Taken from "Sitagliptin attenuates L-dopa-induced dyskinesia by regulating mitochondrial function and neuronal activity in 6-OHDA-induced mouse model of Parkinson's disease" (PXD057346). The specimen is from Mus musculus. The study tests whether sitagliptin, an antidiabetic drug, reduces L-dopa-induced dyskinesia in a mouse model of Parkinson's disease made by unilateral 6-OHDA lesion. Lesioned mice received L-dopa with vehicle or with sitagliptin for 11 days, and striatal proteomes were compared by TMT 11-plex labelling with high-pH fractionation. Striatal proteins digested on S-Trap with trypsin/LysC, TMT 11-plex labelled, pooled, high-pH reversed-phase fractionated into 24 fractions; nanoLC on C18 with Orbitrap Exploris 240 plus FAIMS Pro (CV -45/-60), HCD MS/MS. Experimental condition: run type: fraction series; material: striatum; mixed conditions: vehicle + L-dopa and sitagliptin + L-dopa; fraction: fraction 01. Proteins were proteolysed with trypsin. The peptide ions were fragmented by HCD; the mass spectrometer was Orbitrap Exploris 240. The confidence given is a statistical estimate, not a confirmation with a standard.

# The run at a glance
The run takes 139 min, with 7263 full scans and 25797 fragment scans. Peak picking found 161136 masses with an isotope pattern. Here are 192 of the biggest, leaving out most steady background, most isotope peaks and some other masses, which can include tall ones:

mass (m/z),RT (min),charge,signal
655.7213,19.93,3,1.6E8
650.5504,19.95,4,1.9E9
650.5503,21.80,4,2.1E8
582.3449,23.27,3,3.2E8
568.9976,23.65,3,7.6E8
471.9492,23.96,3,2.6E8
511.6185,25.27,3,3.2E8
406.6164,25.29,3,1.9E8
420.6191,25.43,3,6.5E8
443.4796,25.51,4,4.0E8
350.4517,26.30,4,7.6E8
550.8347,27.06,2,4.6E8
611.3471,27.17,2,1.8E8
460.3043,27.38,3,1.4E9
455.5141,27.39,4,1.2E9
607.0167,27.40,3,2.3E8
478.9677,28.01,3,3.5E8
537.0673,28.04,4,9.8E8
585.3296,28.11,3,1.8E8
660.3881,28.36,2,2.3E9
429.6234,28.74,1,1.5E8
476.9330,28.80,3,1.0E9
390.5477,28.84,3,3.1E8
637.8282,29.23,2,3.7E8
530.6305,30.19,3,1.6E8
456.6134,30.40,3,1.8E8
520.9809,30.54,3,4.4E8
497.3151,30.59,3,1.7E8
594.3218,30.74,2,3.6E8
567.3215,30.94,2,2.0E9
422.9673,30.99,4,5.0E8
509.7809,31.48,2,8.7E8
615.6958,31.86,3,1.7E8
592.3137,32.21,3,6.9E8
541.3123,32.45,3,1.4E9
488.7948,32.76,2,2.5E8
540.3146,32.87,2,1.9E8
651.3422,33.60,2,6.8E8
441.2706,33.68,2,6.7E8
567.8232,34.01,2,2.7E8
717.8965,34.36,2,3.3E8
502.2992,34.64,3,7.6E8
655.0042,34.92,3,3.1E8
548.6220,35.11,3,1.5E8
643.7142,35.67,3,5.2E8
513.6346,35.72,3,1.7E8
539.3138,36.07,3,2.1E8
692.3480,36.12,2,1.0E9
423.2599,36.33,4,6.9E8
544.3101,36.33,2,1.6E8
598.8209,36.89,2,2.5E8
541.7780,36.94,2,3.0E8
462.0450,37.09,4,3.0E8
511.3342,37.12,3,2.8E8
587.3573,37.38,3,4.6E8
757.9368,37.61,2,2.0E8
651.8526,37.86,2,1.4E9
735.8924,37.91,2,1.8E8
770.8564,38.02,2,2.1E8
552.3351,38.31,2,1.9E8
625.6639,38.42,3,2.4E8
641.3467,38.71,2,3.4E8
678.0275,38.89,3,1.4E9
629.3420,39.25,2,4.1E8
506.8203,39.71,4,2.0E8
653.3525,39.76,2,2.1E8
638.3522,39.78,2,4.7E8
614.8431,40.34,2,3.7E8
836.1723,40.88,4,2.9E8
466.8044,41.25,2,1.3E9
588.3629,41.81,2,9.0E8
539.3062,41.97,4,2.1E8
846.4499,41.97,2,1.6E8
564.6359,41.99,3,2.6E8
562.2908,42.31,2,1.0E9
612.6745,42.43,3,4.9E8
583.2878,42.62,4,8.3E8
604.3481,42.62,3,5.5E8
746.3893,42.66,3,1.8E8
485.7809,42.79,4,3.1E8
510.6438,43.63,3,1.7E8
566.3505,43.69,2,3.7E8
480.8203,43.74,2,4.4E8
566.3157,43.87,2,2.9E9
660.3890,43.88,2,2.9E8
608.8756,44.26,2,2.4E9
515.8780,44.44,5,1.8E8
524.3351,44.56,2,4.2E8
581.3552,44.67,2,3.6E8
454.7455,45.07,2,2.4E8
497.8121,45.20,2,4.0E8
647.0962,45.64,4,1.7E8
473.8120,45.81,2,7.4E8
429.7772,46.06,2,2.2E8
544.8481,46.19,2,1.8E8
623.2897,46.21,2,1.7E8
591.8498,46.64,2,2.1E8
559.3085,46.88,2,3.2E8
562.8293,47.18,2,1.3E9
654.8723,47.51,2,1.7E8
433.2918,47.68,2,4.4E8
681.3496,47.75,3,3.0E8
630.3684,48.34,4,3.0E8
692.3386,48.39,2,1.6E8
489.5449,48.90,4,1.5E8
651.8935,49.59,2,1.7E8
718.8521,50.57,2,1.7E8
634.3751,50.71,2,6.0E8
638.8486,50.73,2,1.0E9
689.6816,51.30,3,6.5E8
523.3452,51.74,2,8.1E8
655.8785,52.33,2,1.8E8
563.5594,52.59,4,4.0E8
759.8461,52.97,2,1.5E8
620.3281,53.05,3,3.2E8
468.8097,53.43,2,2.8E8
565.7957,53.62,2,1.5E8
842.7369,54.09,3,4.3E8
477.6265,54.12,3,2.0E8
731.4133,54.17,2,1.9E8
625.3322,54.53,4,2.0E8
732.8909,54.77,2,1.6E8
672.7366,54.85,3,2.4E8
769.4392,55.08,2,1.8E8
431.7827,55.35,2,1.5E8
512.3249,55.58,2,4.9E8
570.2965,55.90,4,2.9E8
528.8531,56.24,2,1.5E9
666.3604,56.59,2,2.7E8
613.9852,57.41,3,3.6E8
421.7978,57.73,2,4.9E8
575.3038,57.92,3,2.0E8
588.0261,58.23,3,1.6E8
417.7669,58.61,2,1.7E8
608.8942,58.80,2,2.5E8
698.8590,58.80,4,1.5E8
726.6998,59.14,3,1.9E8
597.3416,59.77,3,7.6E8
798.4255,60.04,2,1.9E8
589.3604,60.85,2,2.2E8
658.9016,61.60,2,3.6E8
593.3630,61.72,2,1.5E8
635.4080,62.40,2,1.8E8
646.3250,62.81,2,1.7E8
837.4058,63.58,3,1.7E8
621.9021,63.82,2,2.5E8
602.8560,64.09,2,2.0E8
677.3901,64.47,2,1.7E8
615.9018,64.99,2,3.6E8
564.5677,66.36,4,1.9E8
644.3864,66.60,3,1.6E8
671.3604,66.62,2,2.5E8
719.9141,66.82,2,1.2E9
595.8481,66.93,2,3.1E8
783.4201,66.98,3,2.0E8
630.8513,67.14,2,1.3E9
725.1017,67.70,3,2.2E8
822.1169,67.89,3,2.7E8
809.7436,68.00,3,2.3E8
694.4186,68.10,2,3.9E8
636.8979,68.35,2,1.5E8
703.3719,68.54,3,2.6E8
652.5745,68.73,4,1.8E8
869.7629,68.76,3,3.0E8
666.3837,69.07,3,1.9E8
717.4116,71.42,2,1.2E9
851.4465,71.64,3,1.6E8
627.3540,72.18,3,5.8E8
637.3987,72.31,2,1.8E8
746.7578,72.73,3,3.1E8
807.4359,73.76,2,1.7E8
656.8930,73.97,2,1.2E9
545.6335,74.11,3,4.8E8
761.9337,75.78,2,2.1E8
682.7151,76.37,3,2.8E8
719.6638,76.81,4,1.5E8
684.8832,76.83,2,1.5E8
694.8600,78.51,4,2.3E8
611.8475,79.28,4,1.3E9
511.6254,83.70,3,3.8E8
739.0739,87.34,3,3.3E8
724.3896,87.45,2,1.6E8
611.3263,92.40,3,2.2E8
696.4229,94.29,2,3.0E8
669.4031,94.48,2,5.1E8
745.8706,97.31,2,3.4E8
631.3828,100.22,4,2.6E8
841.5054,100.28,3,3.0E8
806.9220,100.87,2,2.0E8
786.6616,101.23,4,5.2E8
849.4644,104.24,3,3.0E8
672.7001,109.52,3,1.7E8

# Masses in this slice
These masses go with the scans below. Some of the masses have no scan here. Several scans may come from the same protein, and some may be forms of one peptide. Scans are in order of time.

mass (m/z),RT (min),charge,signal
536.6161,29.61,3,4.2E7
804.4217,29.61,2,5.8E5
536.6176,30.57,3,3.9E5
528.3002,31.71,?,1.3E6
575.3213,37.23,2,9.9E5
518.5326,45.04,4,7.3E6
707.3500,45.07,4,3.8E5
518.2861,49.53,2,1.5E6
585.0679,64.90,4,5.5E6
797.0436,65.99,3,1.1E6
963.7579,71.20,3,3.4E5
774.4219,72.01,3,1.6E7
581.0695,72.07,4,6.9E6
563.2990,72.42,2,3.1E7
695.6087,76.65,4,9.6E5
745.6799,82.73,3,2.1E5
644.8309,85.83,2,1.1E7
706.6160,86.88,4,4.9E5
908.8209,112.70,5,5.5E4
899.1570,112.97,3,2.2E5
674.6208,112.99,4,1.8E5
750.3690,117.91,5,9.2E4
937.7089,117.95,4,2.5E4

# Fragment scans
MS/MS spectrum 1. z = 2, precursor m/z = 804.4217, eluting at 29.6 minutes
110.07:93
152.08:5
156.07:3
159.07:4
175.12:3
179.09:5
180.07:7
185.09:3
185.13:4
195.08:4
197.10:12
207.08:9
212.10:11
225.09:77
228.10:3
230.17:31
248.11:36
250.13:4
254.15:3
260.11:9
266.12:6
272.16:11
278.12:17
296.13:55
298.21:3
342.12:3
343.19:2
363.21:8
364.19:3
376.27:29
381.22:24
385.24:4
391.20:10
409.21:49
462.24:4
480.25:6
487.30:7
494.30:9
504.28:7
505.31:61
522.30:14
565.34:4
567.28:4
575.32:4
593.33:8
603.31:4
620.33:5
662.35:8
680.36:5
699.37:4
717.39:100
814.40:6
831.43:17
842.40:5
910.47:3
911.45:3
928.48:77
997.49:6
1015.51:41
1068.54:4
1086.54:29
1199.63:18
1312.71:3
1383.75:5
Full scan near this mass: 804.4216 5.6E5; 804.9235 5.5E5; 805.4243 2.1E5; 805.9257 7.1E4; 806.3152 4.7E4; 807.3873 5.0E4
Fragment assignments:
* 376.27 = y1
* 505.31 = y2
* 620.33 = y3
* 717.39 = y4
* 831.43 = y5
* 928.48 = y6
* 1015.51 = y7
* 1086.54 = y8
* 1199.63 = y9
* 1312.71 = y10
* 1383.75 = y11
* 225.09 = b2
* 296.13 = b3
* 409.21 = b4
* 522.30 = b5
* 593.33 = b6
* 680.36 = b7
* 487.30 = y2-H2O
* 603.31 = y3-NH3
* 699.37 = y4-H2O
* 814.40 = y5-NH3
* 910.47 = y6-H2O
* 911.45 = y6-NH3
* 997.49 = y7-H2O
* 1068.54 = y8-H2O
* 207.08 = b2-H2O
* 278.12 = b3-H2O
* 391.20 = b4-H2O
* 504.28 = b5-H2O
* 575.32 = b6-H2O
* 662.35 = b7-H2O
* 197.10 = a2
* 381.22 = a4
* 494.30 = a5
* 565.34 = a6
* 159.07 = int. SA
* 185.09 = int. SP
* 185.13 = int. AI
* 212.10 = int. PN
* 254.15 = int. SAI-H2O
* 272.16 = int. SAI
* 298.21 = int. AIL
* 342.12 = int. PDE
* 385.24 = int. SAIL
* 110.07 = Imm-H
* 230.17 = whole tag
Best match: HSAILASPNPDEK[TMT6plex]
Confidence: confident, 99%
Runners-up: none
From: Syntaxin-1A (Stx1a, O35526)

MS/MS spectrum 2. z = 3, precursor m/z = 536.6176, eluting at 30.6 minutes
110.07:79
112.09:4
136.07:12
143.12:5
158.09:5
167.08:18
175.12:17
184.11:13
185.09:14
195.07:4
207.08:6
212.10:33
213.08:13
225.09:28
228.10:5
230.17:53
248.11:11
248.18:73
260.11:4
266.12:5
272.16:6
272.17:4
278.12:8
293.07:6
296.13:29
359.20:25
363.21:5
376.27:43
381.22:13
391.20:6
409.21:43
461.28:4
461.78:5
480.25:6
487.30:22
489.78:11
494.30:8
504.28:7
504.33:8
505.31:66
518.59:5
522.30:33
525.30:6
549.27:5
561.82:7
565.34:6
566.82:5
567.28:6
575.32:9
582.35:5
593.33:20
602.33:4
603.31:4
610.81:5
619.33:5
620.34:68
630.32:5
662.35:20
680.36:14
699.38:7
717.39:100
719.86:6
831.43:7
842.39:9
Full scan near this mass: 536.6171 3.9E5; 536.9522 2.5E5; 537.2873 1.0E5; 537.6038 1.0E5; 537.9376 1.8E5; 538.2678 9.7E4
The same neutral mass as scan 1, in a different charge state. Recurring here: that scan's b5, b6, b7, y1, y2, y3, y4 and y5.
Fragment assignments:
* 376.27 = y1
* 505.31 = y2
* 620.34 = y3
* 717.39 = y4
* 359.20 = y4 2+
* 831.43 = y5
* 225.09 = b2
* 296.13 = b3
* 409.21 = b4
* 522.30 = b5
* 593.33 = b6
* 680.36 = b7
* 487.30 = y2-H2O
* 602.33 = y3-H2O
* 603.31 = y3-NH3
* 699.38 = y4-H2O
* 207.08 = b2-H2O
* 278.12 = b3-H2O
* 391.20 = b4-H2O
* 504.28 = b5-H2O
* 575.32 = b6-H2O
* 662.35 = b7-H2O
* 381.22 = a4
* 494.30 = a5
* 565.34 = a6
* 167.08 = int. SP-H2O
* 184.11 = int. PN-CO
* 185.09 = int. SP
* 212.10 = int. PN
* 213.08 = int. PD
* 272.16 = int. SAI
* 110.07 = Imm-H
* 230.17 = whole tag
Best match: HSAILASPNPDEK[TMT6plex]
Confidence: confident, 99%
Runners-up: none
From: Syntaxin-1A (Stx1a, O35526)

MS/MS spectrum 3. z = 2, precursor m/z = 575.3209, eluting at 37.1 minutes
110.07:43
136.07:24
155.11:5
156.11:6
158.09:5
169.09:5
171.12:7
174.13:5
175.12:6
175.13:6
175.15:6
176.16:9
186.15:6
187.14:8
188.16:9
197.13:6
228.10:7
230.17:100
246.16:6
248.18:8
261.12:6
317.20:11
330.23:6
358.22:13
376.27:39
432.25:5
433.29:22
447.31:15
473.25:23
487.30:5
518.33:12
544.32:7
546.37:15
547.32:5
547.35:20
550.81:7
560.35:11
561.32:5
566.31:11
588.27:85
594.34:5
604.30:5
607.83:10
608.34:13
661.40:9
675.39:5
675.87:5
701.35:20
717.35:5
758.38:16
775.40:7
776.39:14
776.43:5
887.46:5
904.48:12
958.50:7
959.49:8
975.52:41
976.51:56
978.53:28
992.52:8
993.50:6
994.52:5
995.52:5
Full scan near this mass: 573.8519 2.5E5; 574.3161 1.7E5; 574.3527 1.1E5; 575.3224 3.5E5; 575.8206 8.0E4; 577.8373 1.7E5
Fragment assignments: -
Best match: none found

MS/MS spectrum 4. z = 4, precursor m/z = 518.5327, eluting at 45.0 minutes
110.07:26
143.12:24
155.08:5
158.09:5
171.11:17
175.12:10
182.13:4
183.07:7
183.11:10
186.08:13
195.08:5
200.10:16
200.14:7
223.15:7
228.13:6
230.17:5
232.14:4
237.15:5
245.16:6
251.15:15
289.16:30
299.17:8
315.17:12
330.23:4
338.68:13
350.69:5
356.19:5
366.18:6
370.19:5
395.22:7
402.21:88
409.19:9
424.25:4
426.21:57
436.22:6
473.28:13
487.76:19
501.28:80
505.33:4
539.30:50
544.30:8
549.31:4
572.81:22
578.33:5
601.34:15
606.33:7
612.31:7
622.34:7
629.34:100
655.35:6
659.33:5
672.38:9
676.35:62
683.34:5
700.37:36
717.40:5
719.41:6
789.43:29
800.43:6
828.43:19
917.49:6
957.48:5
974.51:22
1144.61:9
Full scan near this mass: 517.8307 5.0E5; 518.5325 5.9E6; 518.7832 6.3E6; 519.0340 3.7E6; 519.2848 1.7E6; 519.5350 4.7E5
Fragment assignments:
* 175.12 = y1
* 232.14 = y2
* 289.16 = y3
* 426.21 = y4
* 539.30 = y5
* 676.35 = y6
* 338.68 = y6 2+
* 789.43 = y7
* 395.22 = y7 2+
* 917.49 = y8
* 974.51 = y9
* 487.76 = y9 2+
* 544.30 = y10 2+
* 1144.61 = y11
* 572.81 = y11 2+
* 622.34 = y12 2+
* 402.21 = b2
* 501.28 = b3
* 629.34 = b4
* 700.37 = b5
* 828.43 = b6
* 158.09 = y1-NH3
* 409.19 = y4-NH3
* 659.33 = y6-NH3
* 957.48 = y9-NH3
* 612.31 = b4-NH3
* 683.34 = b5-NH3
* 473.28 = a3
* 601.34 = a4
* 672.38 = a5
* 800.43 = a6
* 143.12 = int. GL-CO
* 171.11 = int. GL
* 186.08 = int. GQ
* 195.08 = int. HG
* 200.10 = int. QA
* 200.14 = int. VQ-CO
* 223.15 = int. LH-CO
* 228.13 = int. VQ
* 251.15 = int. LH
* 299.17 = int. VQA
* 356.19 = int. AQVG
* 436.22 = int. GQLH
* 110.07 = Imm-H
* 230.17 = whole tag
Best match: [TMT6plex]-GDVQAQVGLGQLHLHGGR
Confidence: confident, 99%
Runners-up: none
From: Protein sel-1 homolog 1 (Sel1l, Q9Z2G6)

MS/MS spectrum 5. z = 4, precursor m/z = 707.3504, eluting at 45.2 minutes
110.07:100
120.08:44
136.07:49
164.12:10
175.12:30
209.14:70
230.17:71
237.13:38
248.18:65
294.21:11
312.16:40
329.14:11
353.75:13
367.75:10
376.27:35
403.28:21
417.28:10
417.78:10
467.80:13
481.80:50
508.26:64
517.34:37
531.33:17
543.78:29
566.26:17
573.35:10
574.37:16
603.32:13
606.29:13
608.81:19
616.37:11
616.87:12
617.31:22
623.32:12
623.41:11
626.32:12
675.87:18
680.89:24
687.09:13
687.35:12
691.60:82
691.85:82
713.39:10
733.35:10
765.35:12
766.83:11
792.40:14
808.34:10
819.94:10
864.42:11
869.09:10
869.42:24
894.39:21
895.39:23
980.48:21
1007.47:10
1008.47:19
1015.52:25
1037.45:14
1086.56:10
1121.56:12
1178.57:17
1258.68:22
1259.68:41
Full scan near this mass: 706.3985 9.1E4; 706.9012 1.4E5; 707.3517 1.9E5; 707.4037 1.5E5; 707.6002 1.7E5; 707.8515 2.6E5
Fragment assignments:
* 175.12 = y1
* 623.32 = y4
* 312.16 = y4 2+
* 294.21 = b1 2+
* 367.75 = b2 2+
* 417.28 = b3 2+
* 481.80 = b4 2+
* 531.33 = b5 2+
* 606.29 = y4-NH3
* 808.34 = y6-NH3
* 1037.45 = y8-NH3
* 120.08 = Imm-F
* 136.07 = Imm-Y
* 230.17 = whole tag
* 417.78 = b3 2+ M+1
Best match: [TMT6plex]-K[TMT6plex]FVEVM[Oxidation]SEYNATQSDYRER
Confidence: fairly confident, 90%
Runners-up: none
From: Syntaxin-1A (Stx1a, O35526)

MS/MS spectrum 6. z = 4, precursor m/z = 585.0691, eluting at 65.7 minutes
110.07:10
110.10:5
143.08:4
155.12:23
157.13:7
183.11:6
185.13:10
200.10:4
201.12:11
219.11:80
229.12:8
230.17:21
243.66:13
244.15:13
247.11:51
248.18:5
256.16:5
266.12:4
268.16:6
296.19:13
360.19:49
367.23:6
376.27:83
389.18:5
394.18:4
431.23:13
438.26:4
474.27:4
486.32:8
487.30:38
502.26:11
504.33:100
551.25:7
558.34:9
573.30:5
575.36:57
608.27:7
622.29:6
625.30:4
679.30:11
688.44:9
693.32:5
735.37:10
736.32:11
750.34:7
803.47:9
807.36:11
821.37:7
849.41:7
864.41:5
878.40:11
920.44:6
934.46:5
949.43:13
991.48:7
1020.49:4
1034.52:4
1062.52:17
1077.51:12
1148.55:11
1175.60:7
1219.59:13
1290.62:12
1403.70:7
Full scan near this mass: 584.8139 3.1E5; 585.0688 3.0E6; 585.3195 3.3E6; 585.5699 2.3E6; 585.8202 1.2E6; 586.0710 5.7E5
Fragment assignments:
* 376.27 = y1
* 504.33 = y2
* 575.36 = y3
* 688.44 = y4
* 803.47 = y5
* 247.11 = b2
* 360.19 = b3
* 431.23 = b4
* 502.26 = b5
* 573.30 = b6
* 486.32 = y2-H2O
* 487.30 = y2-NH3
* 244.15 = y2-NH3 2+
* 558.34 = y3-NH3
* 183.11 = b2-CH4SO
* 296.19 = b3-CH4SO
* 367.23 = b4-CH4SO
* 438.26 = b5-CH4SO
* 219.11 = a2
* 474.27 = a5
* 143.08 = int. AA
* 157.13 = int. LA-CO
* 185.13 = int. LA
* 200.10 = int. AQ
* 201.12 = int. VE-CO
* 229.12 = int. VE
* 256.16 = int. LAA
* 266.12 = int. HQ
* 394.18 = int. HQQ
* 110.07 = Imm-H
* 230.17 = whole tag
Best match: M[Oxidation]VLAAAGGVEHQQLLDLAQK[TMT6plex]
Confidence: confident, 99%
Runners-up: none
From: Cytochrome b-c1 complex subunit 1, mitochondrial (Uqcrc1, Q9CZ13)

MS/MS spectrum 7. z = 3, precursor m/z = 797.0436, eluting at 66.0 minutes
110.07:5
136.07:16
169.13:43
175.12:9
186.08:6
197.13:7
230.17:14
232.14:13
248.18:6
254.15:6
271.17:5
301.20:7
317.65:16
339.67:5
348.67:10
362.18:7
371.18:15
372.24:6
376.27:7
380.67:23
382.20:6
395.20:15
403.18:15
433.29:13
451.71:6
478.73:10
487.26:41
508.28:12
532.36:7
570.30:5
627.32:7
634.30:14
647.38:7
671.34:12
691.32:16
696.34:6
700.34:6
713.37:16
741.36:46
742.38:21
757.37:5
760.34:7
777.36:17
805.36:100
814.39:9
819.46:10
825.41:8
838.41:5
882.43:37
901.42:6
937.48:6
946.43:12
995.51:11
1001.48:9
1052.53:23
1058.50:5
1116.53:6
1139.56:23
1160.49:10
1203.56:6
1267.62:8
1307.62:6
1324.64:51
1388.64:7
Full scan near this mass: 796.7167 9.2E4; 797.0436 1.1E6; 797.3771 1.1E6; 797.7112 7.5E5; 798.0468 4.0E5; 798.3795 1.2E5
Fragment assignments:
* 175.12 = y1
* 232.14 = y2
* 395.20 = y3
* 508.28 = y4
* 671.34 = y5
* 742.38 = y6
* 946.43 = y8
* 1116.53 = y10
* 1203.56 = y11
* 1388.64 = y13
* 301.20 = b1
* 372.24 = b2
* 487.26 = b3
* 634.30 = b4
* 691.32 = b5
* 805.36 = b6
* 1001.48 = b8
* 1058.50 = b9
* 825.41 = y7-CH4SO
* 882.43 = y8-CH4SO
* 995.51 = y9-CH4SO
* 1052.53 = y10-CH4SO
* 1139.56 = y11-CH4SO
* 1267.62 = y12-CH4SO
* 1324.64 = y13-CH4SO
* 570.30 = b4-CH4SO
* 627.32 = b5-CH4SO
* 741.36 = b6-CH4SO
* 838.41 = b7-CH4SO
* 937.48 = b8-CH4SO
* 777.36 = a6
* 254.15 = int. PVG
* 382.20 = int. PVGQ
* 136.07 = Imm-Y
* 230.17 = whole tag
Best match: [TMT6plex]-AADM[Oxidation]GNPVGQSGLGM[Oxidation]AYLYGR
Confidence: confident, 99%
Runners-up: none
From: Protein sel-1 homolog 1 (Sel1l, Q9Z2G6)

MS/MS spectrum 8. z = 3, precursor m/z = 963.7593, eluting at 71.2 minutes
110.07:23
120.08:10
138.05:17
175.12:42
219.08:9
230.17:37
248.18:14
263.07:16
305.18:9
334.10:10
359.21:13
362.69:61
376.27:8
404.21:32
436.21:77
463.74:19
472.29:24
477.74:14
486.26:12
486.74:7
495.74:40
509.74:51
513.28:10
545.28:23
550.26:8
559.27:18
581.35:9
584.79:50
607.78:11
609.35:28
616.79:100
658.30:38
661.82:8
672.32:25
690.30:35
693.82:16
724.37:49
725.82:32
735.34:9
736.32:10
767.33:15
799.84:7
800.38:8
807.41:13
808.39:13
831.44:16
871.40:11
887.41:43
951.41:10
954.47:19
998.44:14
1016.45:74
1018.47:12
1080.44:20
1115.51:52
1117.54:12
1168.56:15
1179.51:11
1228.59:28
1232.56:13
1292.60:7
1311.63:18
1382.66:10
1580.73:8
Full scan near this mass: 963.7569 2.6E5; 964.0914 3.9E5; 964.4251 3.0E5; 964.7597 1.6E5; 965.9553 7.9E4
Fragment assignments:
* 175.12 = y1
* 550.26 = y4
* 736.32 = y6
* 951.41 = y8
* 1080.44 = y9
* 1179.51 = y10
* 1292.60 = y11
* 359.21 = b1
* 472.29 = b2
* 609.35 = b3
* 305.18 = b3 2+
* 724.37 = b4
* 362.69 = b4 2+
* 871.40 = b5
* 436.21 = b5 2+
* 1018.47 = b6
* 509.74 = b6 2+
* 486.26 = y4-CH4SO
* 672.32 = y6-CH4SO
* 800.38 = y7-CH4SO
* 887.41 = y8-CH4SO
* 1016.45 = y9-CH4SO
* 1115.51 = y10-CH4SO
* 1228.59 = y11-CH4SO
* 807.41 = b5-CH4SO
* 954.47 = b6-CH4SO
* 581.35 = a3
* 334.10 = int. GEM[Oxidation]
* 110.07 = Imm-H
* 120.08 = Imm-F
* 230.17 = whole tag
Best match: [TMT6plex]-ELHDM[Oxidation]FMDMAMLVESQGEM[Oxidation]IDR
Confidence: fairly confident, 90%
Runners-up: none
From: Syntaxin-1A (Stx1a, O35526)

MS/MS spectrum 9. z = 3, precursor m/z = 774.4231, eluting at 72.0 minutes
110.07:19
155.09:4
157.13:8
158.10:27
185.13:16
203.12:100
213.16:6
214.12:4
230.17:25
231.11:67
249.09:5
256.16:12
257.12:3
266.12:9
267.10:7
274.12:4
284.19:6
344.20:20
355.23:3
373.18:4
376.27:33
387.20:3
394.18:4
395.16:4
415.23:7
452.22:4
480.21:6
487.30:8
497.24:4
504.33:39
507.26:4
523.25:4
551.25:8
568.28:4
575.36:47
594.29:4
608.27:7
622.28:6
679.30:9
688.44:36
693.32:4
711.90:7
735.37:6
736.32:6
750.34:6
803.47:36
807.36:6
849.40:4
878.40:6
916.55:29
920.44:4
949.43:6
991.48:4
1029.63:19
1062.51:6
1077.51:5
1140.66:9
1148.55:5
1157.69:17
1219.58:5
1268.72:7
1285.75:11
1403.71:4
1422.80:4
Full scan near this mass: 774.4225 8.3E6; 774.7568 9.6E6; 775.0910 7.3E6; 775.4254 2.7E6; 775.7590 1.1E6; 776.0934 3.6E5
Against scan 6, the neutral mass is about 16.00 Da lighter. The peaks in common include that scan's y1, y2, y3, y4 and y5. Moved by the same mass: that scan's b2 to 231.11, b3 to 344.20, b4 to 415.23.
Fragment assignments:
* 376.27 = y1
* 504.33 = y2
* 575.36 = y3
* 688.44 = y4
* 803.47 = y5
* 916.55 = y6
* 1029.63 = y7
* 1157.69 = y8
* 1285.75 = y9
* 1422.80 = y10
* 711.90 = y10 2+
* 231.11 = b2
* 344.20 = b3
* 415.23 = b4
* 487.30 = y2-NH3
* 1140.66 = y8-NH3
* 1268.72 = y9-NH3
* 203.12 = a2
* 157.13 = int. LA-CO
* 185.13 = int. LA
* 213.16 = int. VL
* 214.12 = int. AAA
* 249.09 = int. EH-H2O
* 256.16 = int. LAA
* 257.12 = int. QQ
* 266.12 = int. HQ
* 267.10 = int. EH
* 284.19 = int. VLA
* 355.23 = int. QLL
* 394.18 = int. HQQ
* 395.16 = int. EHQ
* 507.26 = int. HQQL
* 110.07 = Imm-H
* 230.17 = whole tag
Best match: MVLAAAGGVEHQQLLDLAQK[TMT6plex]
Confidence: confident, 99%
Runners-up: none
From: Cytochrome b-c1 complex subunit 1, mitochondrial (Uqcrc1, Q9CZ13)

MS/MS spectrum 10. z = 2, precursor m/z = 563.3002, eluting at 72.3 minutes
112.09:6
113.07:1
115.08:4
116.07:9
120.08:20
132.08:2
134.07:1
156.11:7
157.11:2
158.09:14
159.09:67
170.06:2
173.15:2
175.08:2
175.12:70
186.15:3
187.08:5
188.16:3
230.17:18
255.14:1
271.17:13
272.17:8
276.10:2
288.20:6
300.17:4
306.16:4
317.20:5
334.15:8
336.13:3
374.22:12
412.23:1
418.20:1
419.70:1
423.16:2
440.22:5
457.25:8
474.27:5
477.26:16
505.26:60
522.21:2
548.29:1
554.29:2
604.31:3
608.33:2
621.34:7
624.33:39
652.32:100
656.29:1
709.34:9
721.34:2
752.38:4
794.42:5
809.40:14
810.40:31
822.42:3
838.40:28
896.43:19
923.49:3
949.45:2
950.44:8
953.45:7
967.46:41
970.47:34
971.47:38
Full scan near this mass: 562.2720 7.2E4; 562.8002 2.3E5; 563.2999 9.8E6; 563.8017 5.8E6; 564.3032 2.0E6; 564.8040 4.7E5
Fragment assignments:
* 175.12 = y1
* 288.20 = y2
* 474.27 = y3
* 621.34 = y4
* 752.38 = y5
* 809.40 = y6
* 317.20 = b1
* 374.22 = b2
* 505.26 = b3
* 652.32 = b4
* 838.40 = b5
* 157.11 = y1-H2O
* 158.09 = y1-NH3
* 271.17 = y2-NH3
* 457.25 = y3-NH3
* 604.31 = y4-NH3
* 477.26 = a3
* 624.33 = a4
* 810.40 = a5
* 554.29 = prec-H2O 2+
* 272.17 = int. WL-CO
* 300.17 = int. WL
* 306.16 = int. FW-CO
* 334.15 = int. FW
* 336.13 = int. GMF
* 522.21 = int. GMFW
* 112.09 = Imm-R-NH3
* 120.08 = Imm-F
* 159.09 = Imm-W
* 230.17 = whole tag
Best match: [TMT6plex]-SGMFWLR
Confidence: confident, 99%
Runners-up: none
From: Cytochrome b-c1 complex subunit 1, mitochondrial (Uqcrc1, Q9CZ13)

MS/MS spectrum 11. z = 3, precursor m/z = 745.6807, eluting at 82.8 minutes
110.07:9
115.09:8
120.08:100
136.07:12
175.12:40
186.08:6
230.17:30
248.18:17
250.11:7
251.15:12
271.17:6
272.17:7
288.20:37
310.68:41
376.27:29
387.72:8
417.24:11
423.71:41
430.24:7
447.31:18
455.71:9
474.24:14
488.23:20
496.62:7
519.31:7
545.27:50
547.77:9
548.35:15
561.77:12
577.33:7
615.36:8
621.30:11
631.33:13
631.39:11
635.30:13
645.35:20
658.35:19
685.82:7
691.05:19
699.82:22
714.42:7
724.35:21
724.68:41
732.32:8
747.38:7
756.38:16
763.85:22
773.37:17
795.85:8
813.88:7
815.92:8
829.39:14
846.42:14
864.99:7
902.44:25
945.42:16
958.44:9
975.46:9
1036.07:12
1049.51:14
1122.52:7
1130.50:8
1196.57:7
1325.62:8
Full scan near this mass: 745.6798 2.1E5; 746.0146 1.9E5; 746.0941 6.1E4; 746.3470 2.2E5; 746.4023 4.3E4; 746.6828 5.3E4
Fragment assignments:
* 175.12 = y1
* 288.20 = y2
* 417.24 = y3
* 645.35 = y5
* 902.44 = y7
* 1049.51 = y8
* 1196.57 = y9
* 1325.62 = y10
* 251.15 = b2 2+
* 455.71 = b5 2+
* 795.85 = b10 2+
* 271.17 = y2-NH3
* 756.38 = y6-NH3
* 631.33 = b3-NH3
* 846.42 = b5-CH4SO
* 975.46 = b6-CH4SO
* 1122.52 = b7-CH4SO
* 724.35 = prec-CH4SO 3+
* 120.08 = Imm-F
* 230.17 = whole tag
* 724.68 = prec-CH4SO 3+ M+1
Best match: [TMT6plex]-DRFM[Oxidation]DEFFEQVEEIR
Confidence: confident, 99%
Runners-up: none
From: Syntaxin-1A (Stx1a, O35526)

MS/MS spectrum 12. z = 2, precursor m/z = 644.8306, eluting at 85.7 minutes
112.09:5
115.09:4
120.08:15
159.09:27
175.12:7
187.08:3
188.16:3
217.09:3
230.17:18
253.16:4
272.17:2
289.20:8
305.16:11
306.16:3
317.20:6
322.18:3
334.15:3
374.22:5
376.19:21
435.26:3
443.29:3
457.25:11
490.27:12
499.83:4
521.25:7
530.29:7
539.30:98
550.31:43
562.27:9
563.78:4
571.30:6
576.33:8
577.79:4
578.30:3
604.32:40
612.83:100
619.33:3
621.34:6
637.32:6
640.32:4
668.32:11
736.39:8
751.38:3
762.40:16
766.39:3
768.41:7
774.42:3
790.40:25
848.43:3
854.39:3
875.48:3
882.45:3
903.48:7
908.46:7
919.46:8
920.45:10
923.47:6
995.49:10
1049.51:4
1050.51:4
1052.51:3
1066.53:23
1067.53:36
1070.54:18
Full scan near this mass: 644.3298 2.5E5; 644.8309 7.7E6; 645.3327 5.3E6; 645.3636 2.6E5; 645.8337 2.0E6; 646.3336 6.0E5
Against scan 10, the neutral mass is about 163.06 Da heavier. The peaks in common include that scan's b1 and b2. Moved by the same mass: scan 10's b3 to 668.32 (b4 here).
Fragment assignments:
* 322.18 = y2
* 435.26 = y3
* 621.34 = y4
* 768.41 = y5
* 317.20 = b1
* 374.22 = b2
* 521.25 = b3
* 668.32 = b4
* 854.39 = b5
* 305.16 = y2-NH3
* 604.32 = y4-NH3
* 751.38 = y5-NH3
* 376.19 = y5-NH3 2+
* 908.46 = y7-CH4SO
* 457.25 = b3-CH4SO
* 790.40 = b5-CH4SO
* 903.48 = b6-CH4SO
* 289.20 = a1
* 640.32 = a4
* 612.83 = prec-CH4SO 2+
* 112.09 = Imm-R-NH3
* 120.08 = Imm-F
* 159.09 = Imm-W
* 230.17 = whole tag
Best match: [TMT6plex]-SGM[Oxidation]FWLRF
Confidence: confident, 99%
Runners-up: none
From: Cytochrome b-c1 complex subunit 1, mitochondrial (Uqcrc1, Q9CZ13)

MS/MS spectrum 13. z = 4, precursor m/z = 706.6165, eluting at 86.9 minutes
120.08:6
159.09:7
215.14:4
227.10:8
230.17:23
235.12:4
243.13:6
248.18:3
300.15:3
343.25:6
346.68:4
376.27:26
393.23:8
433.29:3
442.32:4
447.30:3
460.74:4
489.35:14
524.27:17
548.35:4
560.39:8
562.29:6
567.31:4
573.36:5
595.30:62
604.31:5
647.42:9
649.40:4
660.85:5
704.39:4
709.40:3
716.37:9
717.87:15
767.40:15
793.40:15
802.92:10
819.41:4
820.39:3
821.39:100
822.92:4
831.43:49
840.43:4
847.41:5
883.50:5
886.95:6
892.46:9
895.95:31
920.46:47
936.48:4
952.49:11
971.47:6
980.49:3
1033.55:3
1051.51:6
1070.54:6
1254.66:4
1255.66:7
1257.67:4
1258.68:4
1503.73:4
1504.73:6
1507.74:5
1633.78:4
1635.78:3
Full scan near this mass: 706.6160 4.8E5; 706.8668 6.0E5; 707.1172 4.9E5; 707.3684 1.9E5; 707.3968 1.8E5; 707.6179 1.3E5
Fragment assignments:
* 376.27 = y1
* 489.35 = y2
* 560.39 = y3
* 647.42 = y4
* 936.48 = y6
* 1051.51 = y7
* 604.31 = y8 2+
* 660.85 = y9 2+
* 717.87 = y10 2+
* 767.40 = y11 2+
* 802.92 = y12 2+
* 831.43 = y13 2+
* 895.95 = y14 2+
* 952.49 = y15 2+
* 393.23 = b1
* 524.27 = b2
* 595.30 = b3
* 821.39 = b5
* 920.46 = b6
* 1033.55 = b7
* 822.92 = y13-NH3 2+
* 886.95 = y14-H2O 2+
* 567.31 = a3
* 793.40 = a5
* 892.46 = a6
* 215.14 = int. LE-CO
* 227.10 = int. PE
* 243.13 = int. LE
* 300.15 = int. LEG
* 230.17 = whole tag
Best match: [TMT6plex]-YMAPEVLEGAVNLRDC[Carbamidomethyl]ESALK[TMT6plex]
Confidence: confident, 99%
Runners-up: none
From: Bone morphogenetic protein receptor type-2 (Bmpr2, O35607)

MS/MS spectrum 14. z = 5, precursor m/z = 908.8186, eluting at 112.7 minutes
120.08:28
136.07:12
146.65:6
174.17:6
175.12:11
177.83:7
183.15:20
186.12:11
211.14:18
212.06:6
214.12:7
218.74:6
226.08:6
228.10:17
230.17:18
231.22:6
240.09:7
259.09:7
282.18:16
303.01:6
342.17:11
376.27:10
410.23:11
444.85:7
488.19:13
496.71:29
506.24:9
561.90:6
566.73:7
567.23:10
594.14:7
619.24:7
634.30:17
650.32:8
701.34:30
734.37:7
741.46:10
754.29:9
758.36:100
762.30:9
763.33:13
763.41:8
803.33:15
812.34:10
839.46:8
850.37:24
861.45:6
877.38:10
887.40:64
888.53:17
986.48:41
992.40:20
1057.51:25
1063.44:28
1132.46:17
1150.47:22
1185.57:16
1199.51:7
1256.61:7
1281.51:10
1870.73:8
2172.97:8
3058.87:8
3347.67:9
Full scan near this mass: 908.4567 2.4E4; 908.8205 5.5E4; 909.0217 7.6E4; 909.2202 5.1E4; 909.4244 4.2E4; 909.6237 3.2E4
Fragment assignments:
* 175.12 = y1
* 701.34 = y6
* 758.36 = y7
* 887.40 = y8
* 986.48 = y9
* 1057.51 = y10
* 1185.57 = y11
* 1256.61 = y12
* 506.24 = b2
* 634.30 = b3
* 763.33 = b4
* 877.38 = b5
* 992.40 = b6
* 1063.44 = b7
* 1150.47 = b8
* 1281.51 = b9
* 1199.51 = b18 2+
* 342.17 = y6-H2O 2+
* 1132.46 = b8-H2O
* 183.15 = int. PL-CO
* 186.12 = int. NV-CO
* 211.14 = int. PL
* 214.12 = int. NV
* 282.18 = int. PLA
* 410.23 = int. PLAQ
* 120.08 = Imm-F
* 136.07 = Imm-Y
* 230.17 = whole tag
Best match: [TMT6plex]-EM[Oxidation]QENDASMQN[Deamidated]VVFDYLHATAFQGTPLAQAVEGPSENVR
Confidence: tentative, 55%
Runners-up: [TMT6plex]-EM[Oxidation]QENDASMQ[Deamidated]NVVFDYLHATAFQGTPLAQAVEGPSENVR (doubtful, 15%); [TMT6plex]-EM[Oxidation]QENDASMQNVVFDYLHATAFQGTPLAQAVEGPSENVR isolated at M+1 (doubtful, 10%); [TMT6plex]-EM[Oxidation]QENDASMQNVVFDYLHATAFQ[Deamidated]GTPLAQAVEGPSENVR (doubtful, 10%)
From: Cytochrome b-c1 complex subunit 1, mitochondrial (Uqcrc1, Q9CZ13)

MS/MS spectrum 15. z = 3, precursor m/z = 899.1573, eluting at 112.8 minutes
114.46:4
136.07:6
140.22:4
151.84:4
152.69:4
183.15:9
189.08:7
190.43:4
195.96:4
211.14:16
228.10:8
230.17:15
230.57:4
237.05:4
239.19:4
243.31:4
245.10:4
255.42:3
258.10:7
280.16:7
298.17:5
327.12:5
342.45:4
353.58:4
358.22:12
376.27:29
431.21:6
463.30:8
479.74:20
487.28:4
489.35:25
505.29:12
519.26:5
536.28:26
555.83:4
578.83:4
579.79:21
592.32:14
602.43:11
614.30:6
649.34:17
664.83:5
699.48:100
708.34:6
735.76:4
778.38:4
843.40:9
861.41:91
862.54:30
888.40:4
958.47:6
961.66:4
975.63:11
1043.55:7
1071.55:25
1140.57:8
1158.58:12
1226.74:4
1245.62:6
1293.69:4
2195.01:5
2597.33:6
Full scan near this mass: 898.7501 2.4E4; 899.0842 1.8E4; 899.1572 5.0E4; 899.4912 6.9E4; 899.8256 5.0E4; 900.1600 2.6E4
Fragment assignments:
* 376.27 = y1
* 489.35 = y2
* 602.43 = y3
* 699.48 = y4
* 862.54 = y5
* 975.63 = y6
* 358.22 = b1
* 505.29 = b2
* 592.32 = b3
* 649.34 = b4
* 861.41 = b6
* 958.47 = b7
* 1071.55 = b8
* 1158.58 = b9
* 1245.62 = b10
* 487.28 = b2-H2O
* 843.40 = b6-H2O
* 1140.57 = b9-H2O
* 1043.55 = a8
* 183.15 = int. PL-CO
* 189.08 = int. ST
* 211.14 = int. PL
* 280.16 = int. PLS-H2O
* 298.17 = int. PLS
* 136.07 = Imm-Y
* 230.17 = whole tag
Best match: [TMT6plex]-QFSGPDPLSSTSSSLLYPLIK[TMT6plex]
Confidence: confident, 99%
Runners-up: none
From: Bone morphogenetic protein receptor type-2 (Bmpr2, O35607)

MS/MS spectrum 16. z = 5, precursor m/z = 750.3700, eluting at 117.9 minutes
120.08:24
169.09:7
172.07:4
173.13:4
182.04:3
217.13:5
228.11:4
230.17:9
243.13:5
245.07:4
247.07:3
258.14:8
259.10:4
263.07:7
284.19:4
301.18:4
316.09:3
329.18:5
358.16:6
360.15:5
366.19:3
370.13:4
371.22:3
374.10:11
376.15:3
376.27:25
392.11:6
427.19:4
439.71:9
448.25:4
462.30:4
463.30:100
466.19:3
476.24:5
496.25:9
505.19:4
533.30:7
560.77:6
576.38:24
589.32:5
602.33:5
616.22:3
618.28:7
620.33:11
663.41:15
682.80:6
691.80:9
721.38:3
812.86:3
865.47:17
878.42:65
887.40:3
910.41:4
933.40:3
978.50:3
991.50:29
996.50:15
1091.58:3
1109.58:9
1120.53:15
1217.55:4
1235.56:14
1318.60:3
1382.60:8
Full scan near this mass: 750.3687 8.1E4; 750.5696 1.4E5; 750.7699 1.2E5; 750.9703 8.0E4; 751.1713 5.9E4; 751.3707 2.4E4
Fragment assignments:
* 376.27 = y1
* 463.30 = y2
* 576.38 = y3
* 663.41 = y4
* 865.47 = y6
* 996.50 = y7
* 1109.58 = y8
* 533.30 = b3
* 620.33 = b4
* 878.42 = b6
* 991.50 = b7
* 1120.53 = b8
* 1235.56 = b9
* 1382.60 = b10
* 978.50 = y7-H2O
* 1091.58 = y8-H2O
* 602.33 = b4-H2O
* 1217.55 = b9-H2O
* 1318.60 = b10-CH4SO
* 169.09 = int. PA
* 172.07 = int. GN
* 243.13 = int. EL
* 245.07 = int. ED
* 247.07 = int. MD
* 258.14 = int. SGI
* 259.10 = int. SGN
* 263.07 = int. DM[Oxidation]
* 284.19 = int. GII
* 329.18 = int. ASGI
* 358.16 = int. LED
* 360.15 = int. IMD
* 371.22 = int. SGII
* 374.10 = int. EDM[Oxidation]-H2O
* 376.15 = int. DM[Oxidation]L
* 392.11 = int. EDM[Oxidation]
* 505.19 = int. LEDM[Oxidation]
* 120.08 = Imm-F
* 230.17 = whole tag
Best match: [TMT6plex]-TTTSEELEDM[Oxidation]LESGNPAIFASGIIMDSSISK[TMT6plex]
Confidence: fairly confident, 90%
Runners-up: none
From: Syntaxin-1A (Stx1a, O35526)

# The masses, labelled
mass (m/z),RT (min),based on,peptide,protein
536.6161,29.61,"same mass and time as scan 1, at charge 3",HSAILASPNPDEK[TMT6plex],Stx1a
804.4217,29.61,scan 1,HSAILASPNPDEK[TMT6plex],Stx1a
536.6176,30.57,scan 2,HSAILASPNPDEK[TMT6plex],Stx1a
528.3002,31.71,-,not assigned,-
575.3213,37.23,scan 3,not assigned,-
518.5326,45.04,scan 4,[TMT6plex]-GDVQAQVGLGQLHLHGGR,Sel1l
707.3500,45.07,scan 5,[TMT6plex]-K[TMT6plex]FVEVM[Oxidation]SEYNATQSDYRER,Stx1a
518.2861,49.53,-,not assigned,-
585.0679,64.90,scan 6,M[Oxidation]VLAAAGGVEHQQLLDLAQK[TMT6plex],Uqcrc1
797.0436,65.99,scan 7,[TMT6plex]-AADM[Oxidation]GNPVGQSGLGM[Oxidation]AYLYGR,Sel1l
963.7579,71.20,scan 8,[TMT6plex]-ELHDM[Oxidation]FMDMAMLVESQGEM[Oxidation]IDR,Stx1a
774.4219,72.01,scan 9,MVLAAAGGVEHQQLLDLAQK[TMT6plex],Uqcrc1
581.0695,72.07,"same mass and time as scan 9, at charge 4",MVLAAAGGVEHQQLLDLAQK[TMT6plex],Uqcrc1
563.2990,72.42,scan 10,[TMT6plex]-SGMFWLR,Uqcrc1
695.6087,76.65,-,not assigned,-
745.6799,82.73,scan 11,[TMT6plex]-DRFM[Oxidation]DEFFEQVEEIR,Stx1a
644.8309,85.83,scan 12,[TMT6plex]-SGM[Oxidation]FWLRF,Uqcrc1
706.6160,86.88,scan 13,[TMT6plex]-YMAPEVLEGAVNLRDC[Carbamidomethyl]ESALK[TMT6plex],Bmpr2
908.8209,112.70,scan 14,[TMT6plex]-EM[Oxidation]QENDASMQN[Deamidated]VVFDYLHATAFQGTPLAQAVEGPSENVR (uncertain),Uqcrc1
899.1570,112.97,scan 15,[TMT6plex]-QFSGPDPLSSTSSSLLYPLIK[TMT6plex],Bmpr2
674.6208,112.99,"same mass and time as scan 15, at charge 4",[TMT6plex]-QFSGPDPLSSTSSSLLYPLIK[TMT6plex],Bmpr2
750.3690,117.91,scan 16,[TMT6plex]-TTTSEELEDM[Oxidation]LESGNPAIFASGIIMDSSISK[TMT6plex],Stx1a
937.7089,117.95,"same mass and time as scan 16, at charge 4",[TMT6plex]-TTTSEELEDM[Oxidation]LESGNPAIFASGIIMDSSISK[TMT6plex],Stx1a

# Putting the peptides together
- Scans 1, 2, 5, 8, 11 and 16: 5 peptides of Syntaxin-1A (Stx1a, O35526). These scans cover residues 27-41, 58-70, 126-144, 159-189 and 211-232 of its 288 residues.
- Scans 4 and 7: 2 peptides of Protein sel-1 homolog 1 (Sel1l, Q9Z2G6). These scans cover residues 367-384 and 437-457 of its 790 residues.
- Scans 6, 9, 10, 12 and 14: 4 peptides of Cytochrome b-c1 complex subunit 1, mitochondrial (Uqcrc1, Q9CZ13). These scans cover residues 171-209, 229-248 and 473-480 of its 480 residues.
- Scans 13 and 15: 2 peptides of Bone morphogenetic protein receptor type-2 (Bmpr2, O35607). These scans cover residues 382-402 and 692-712 of its 1038 residues.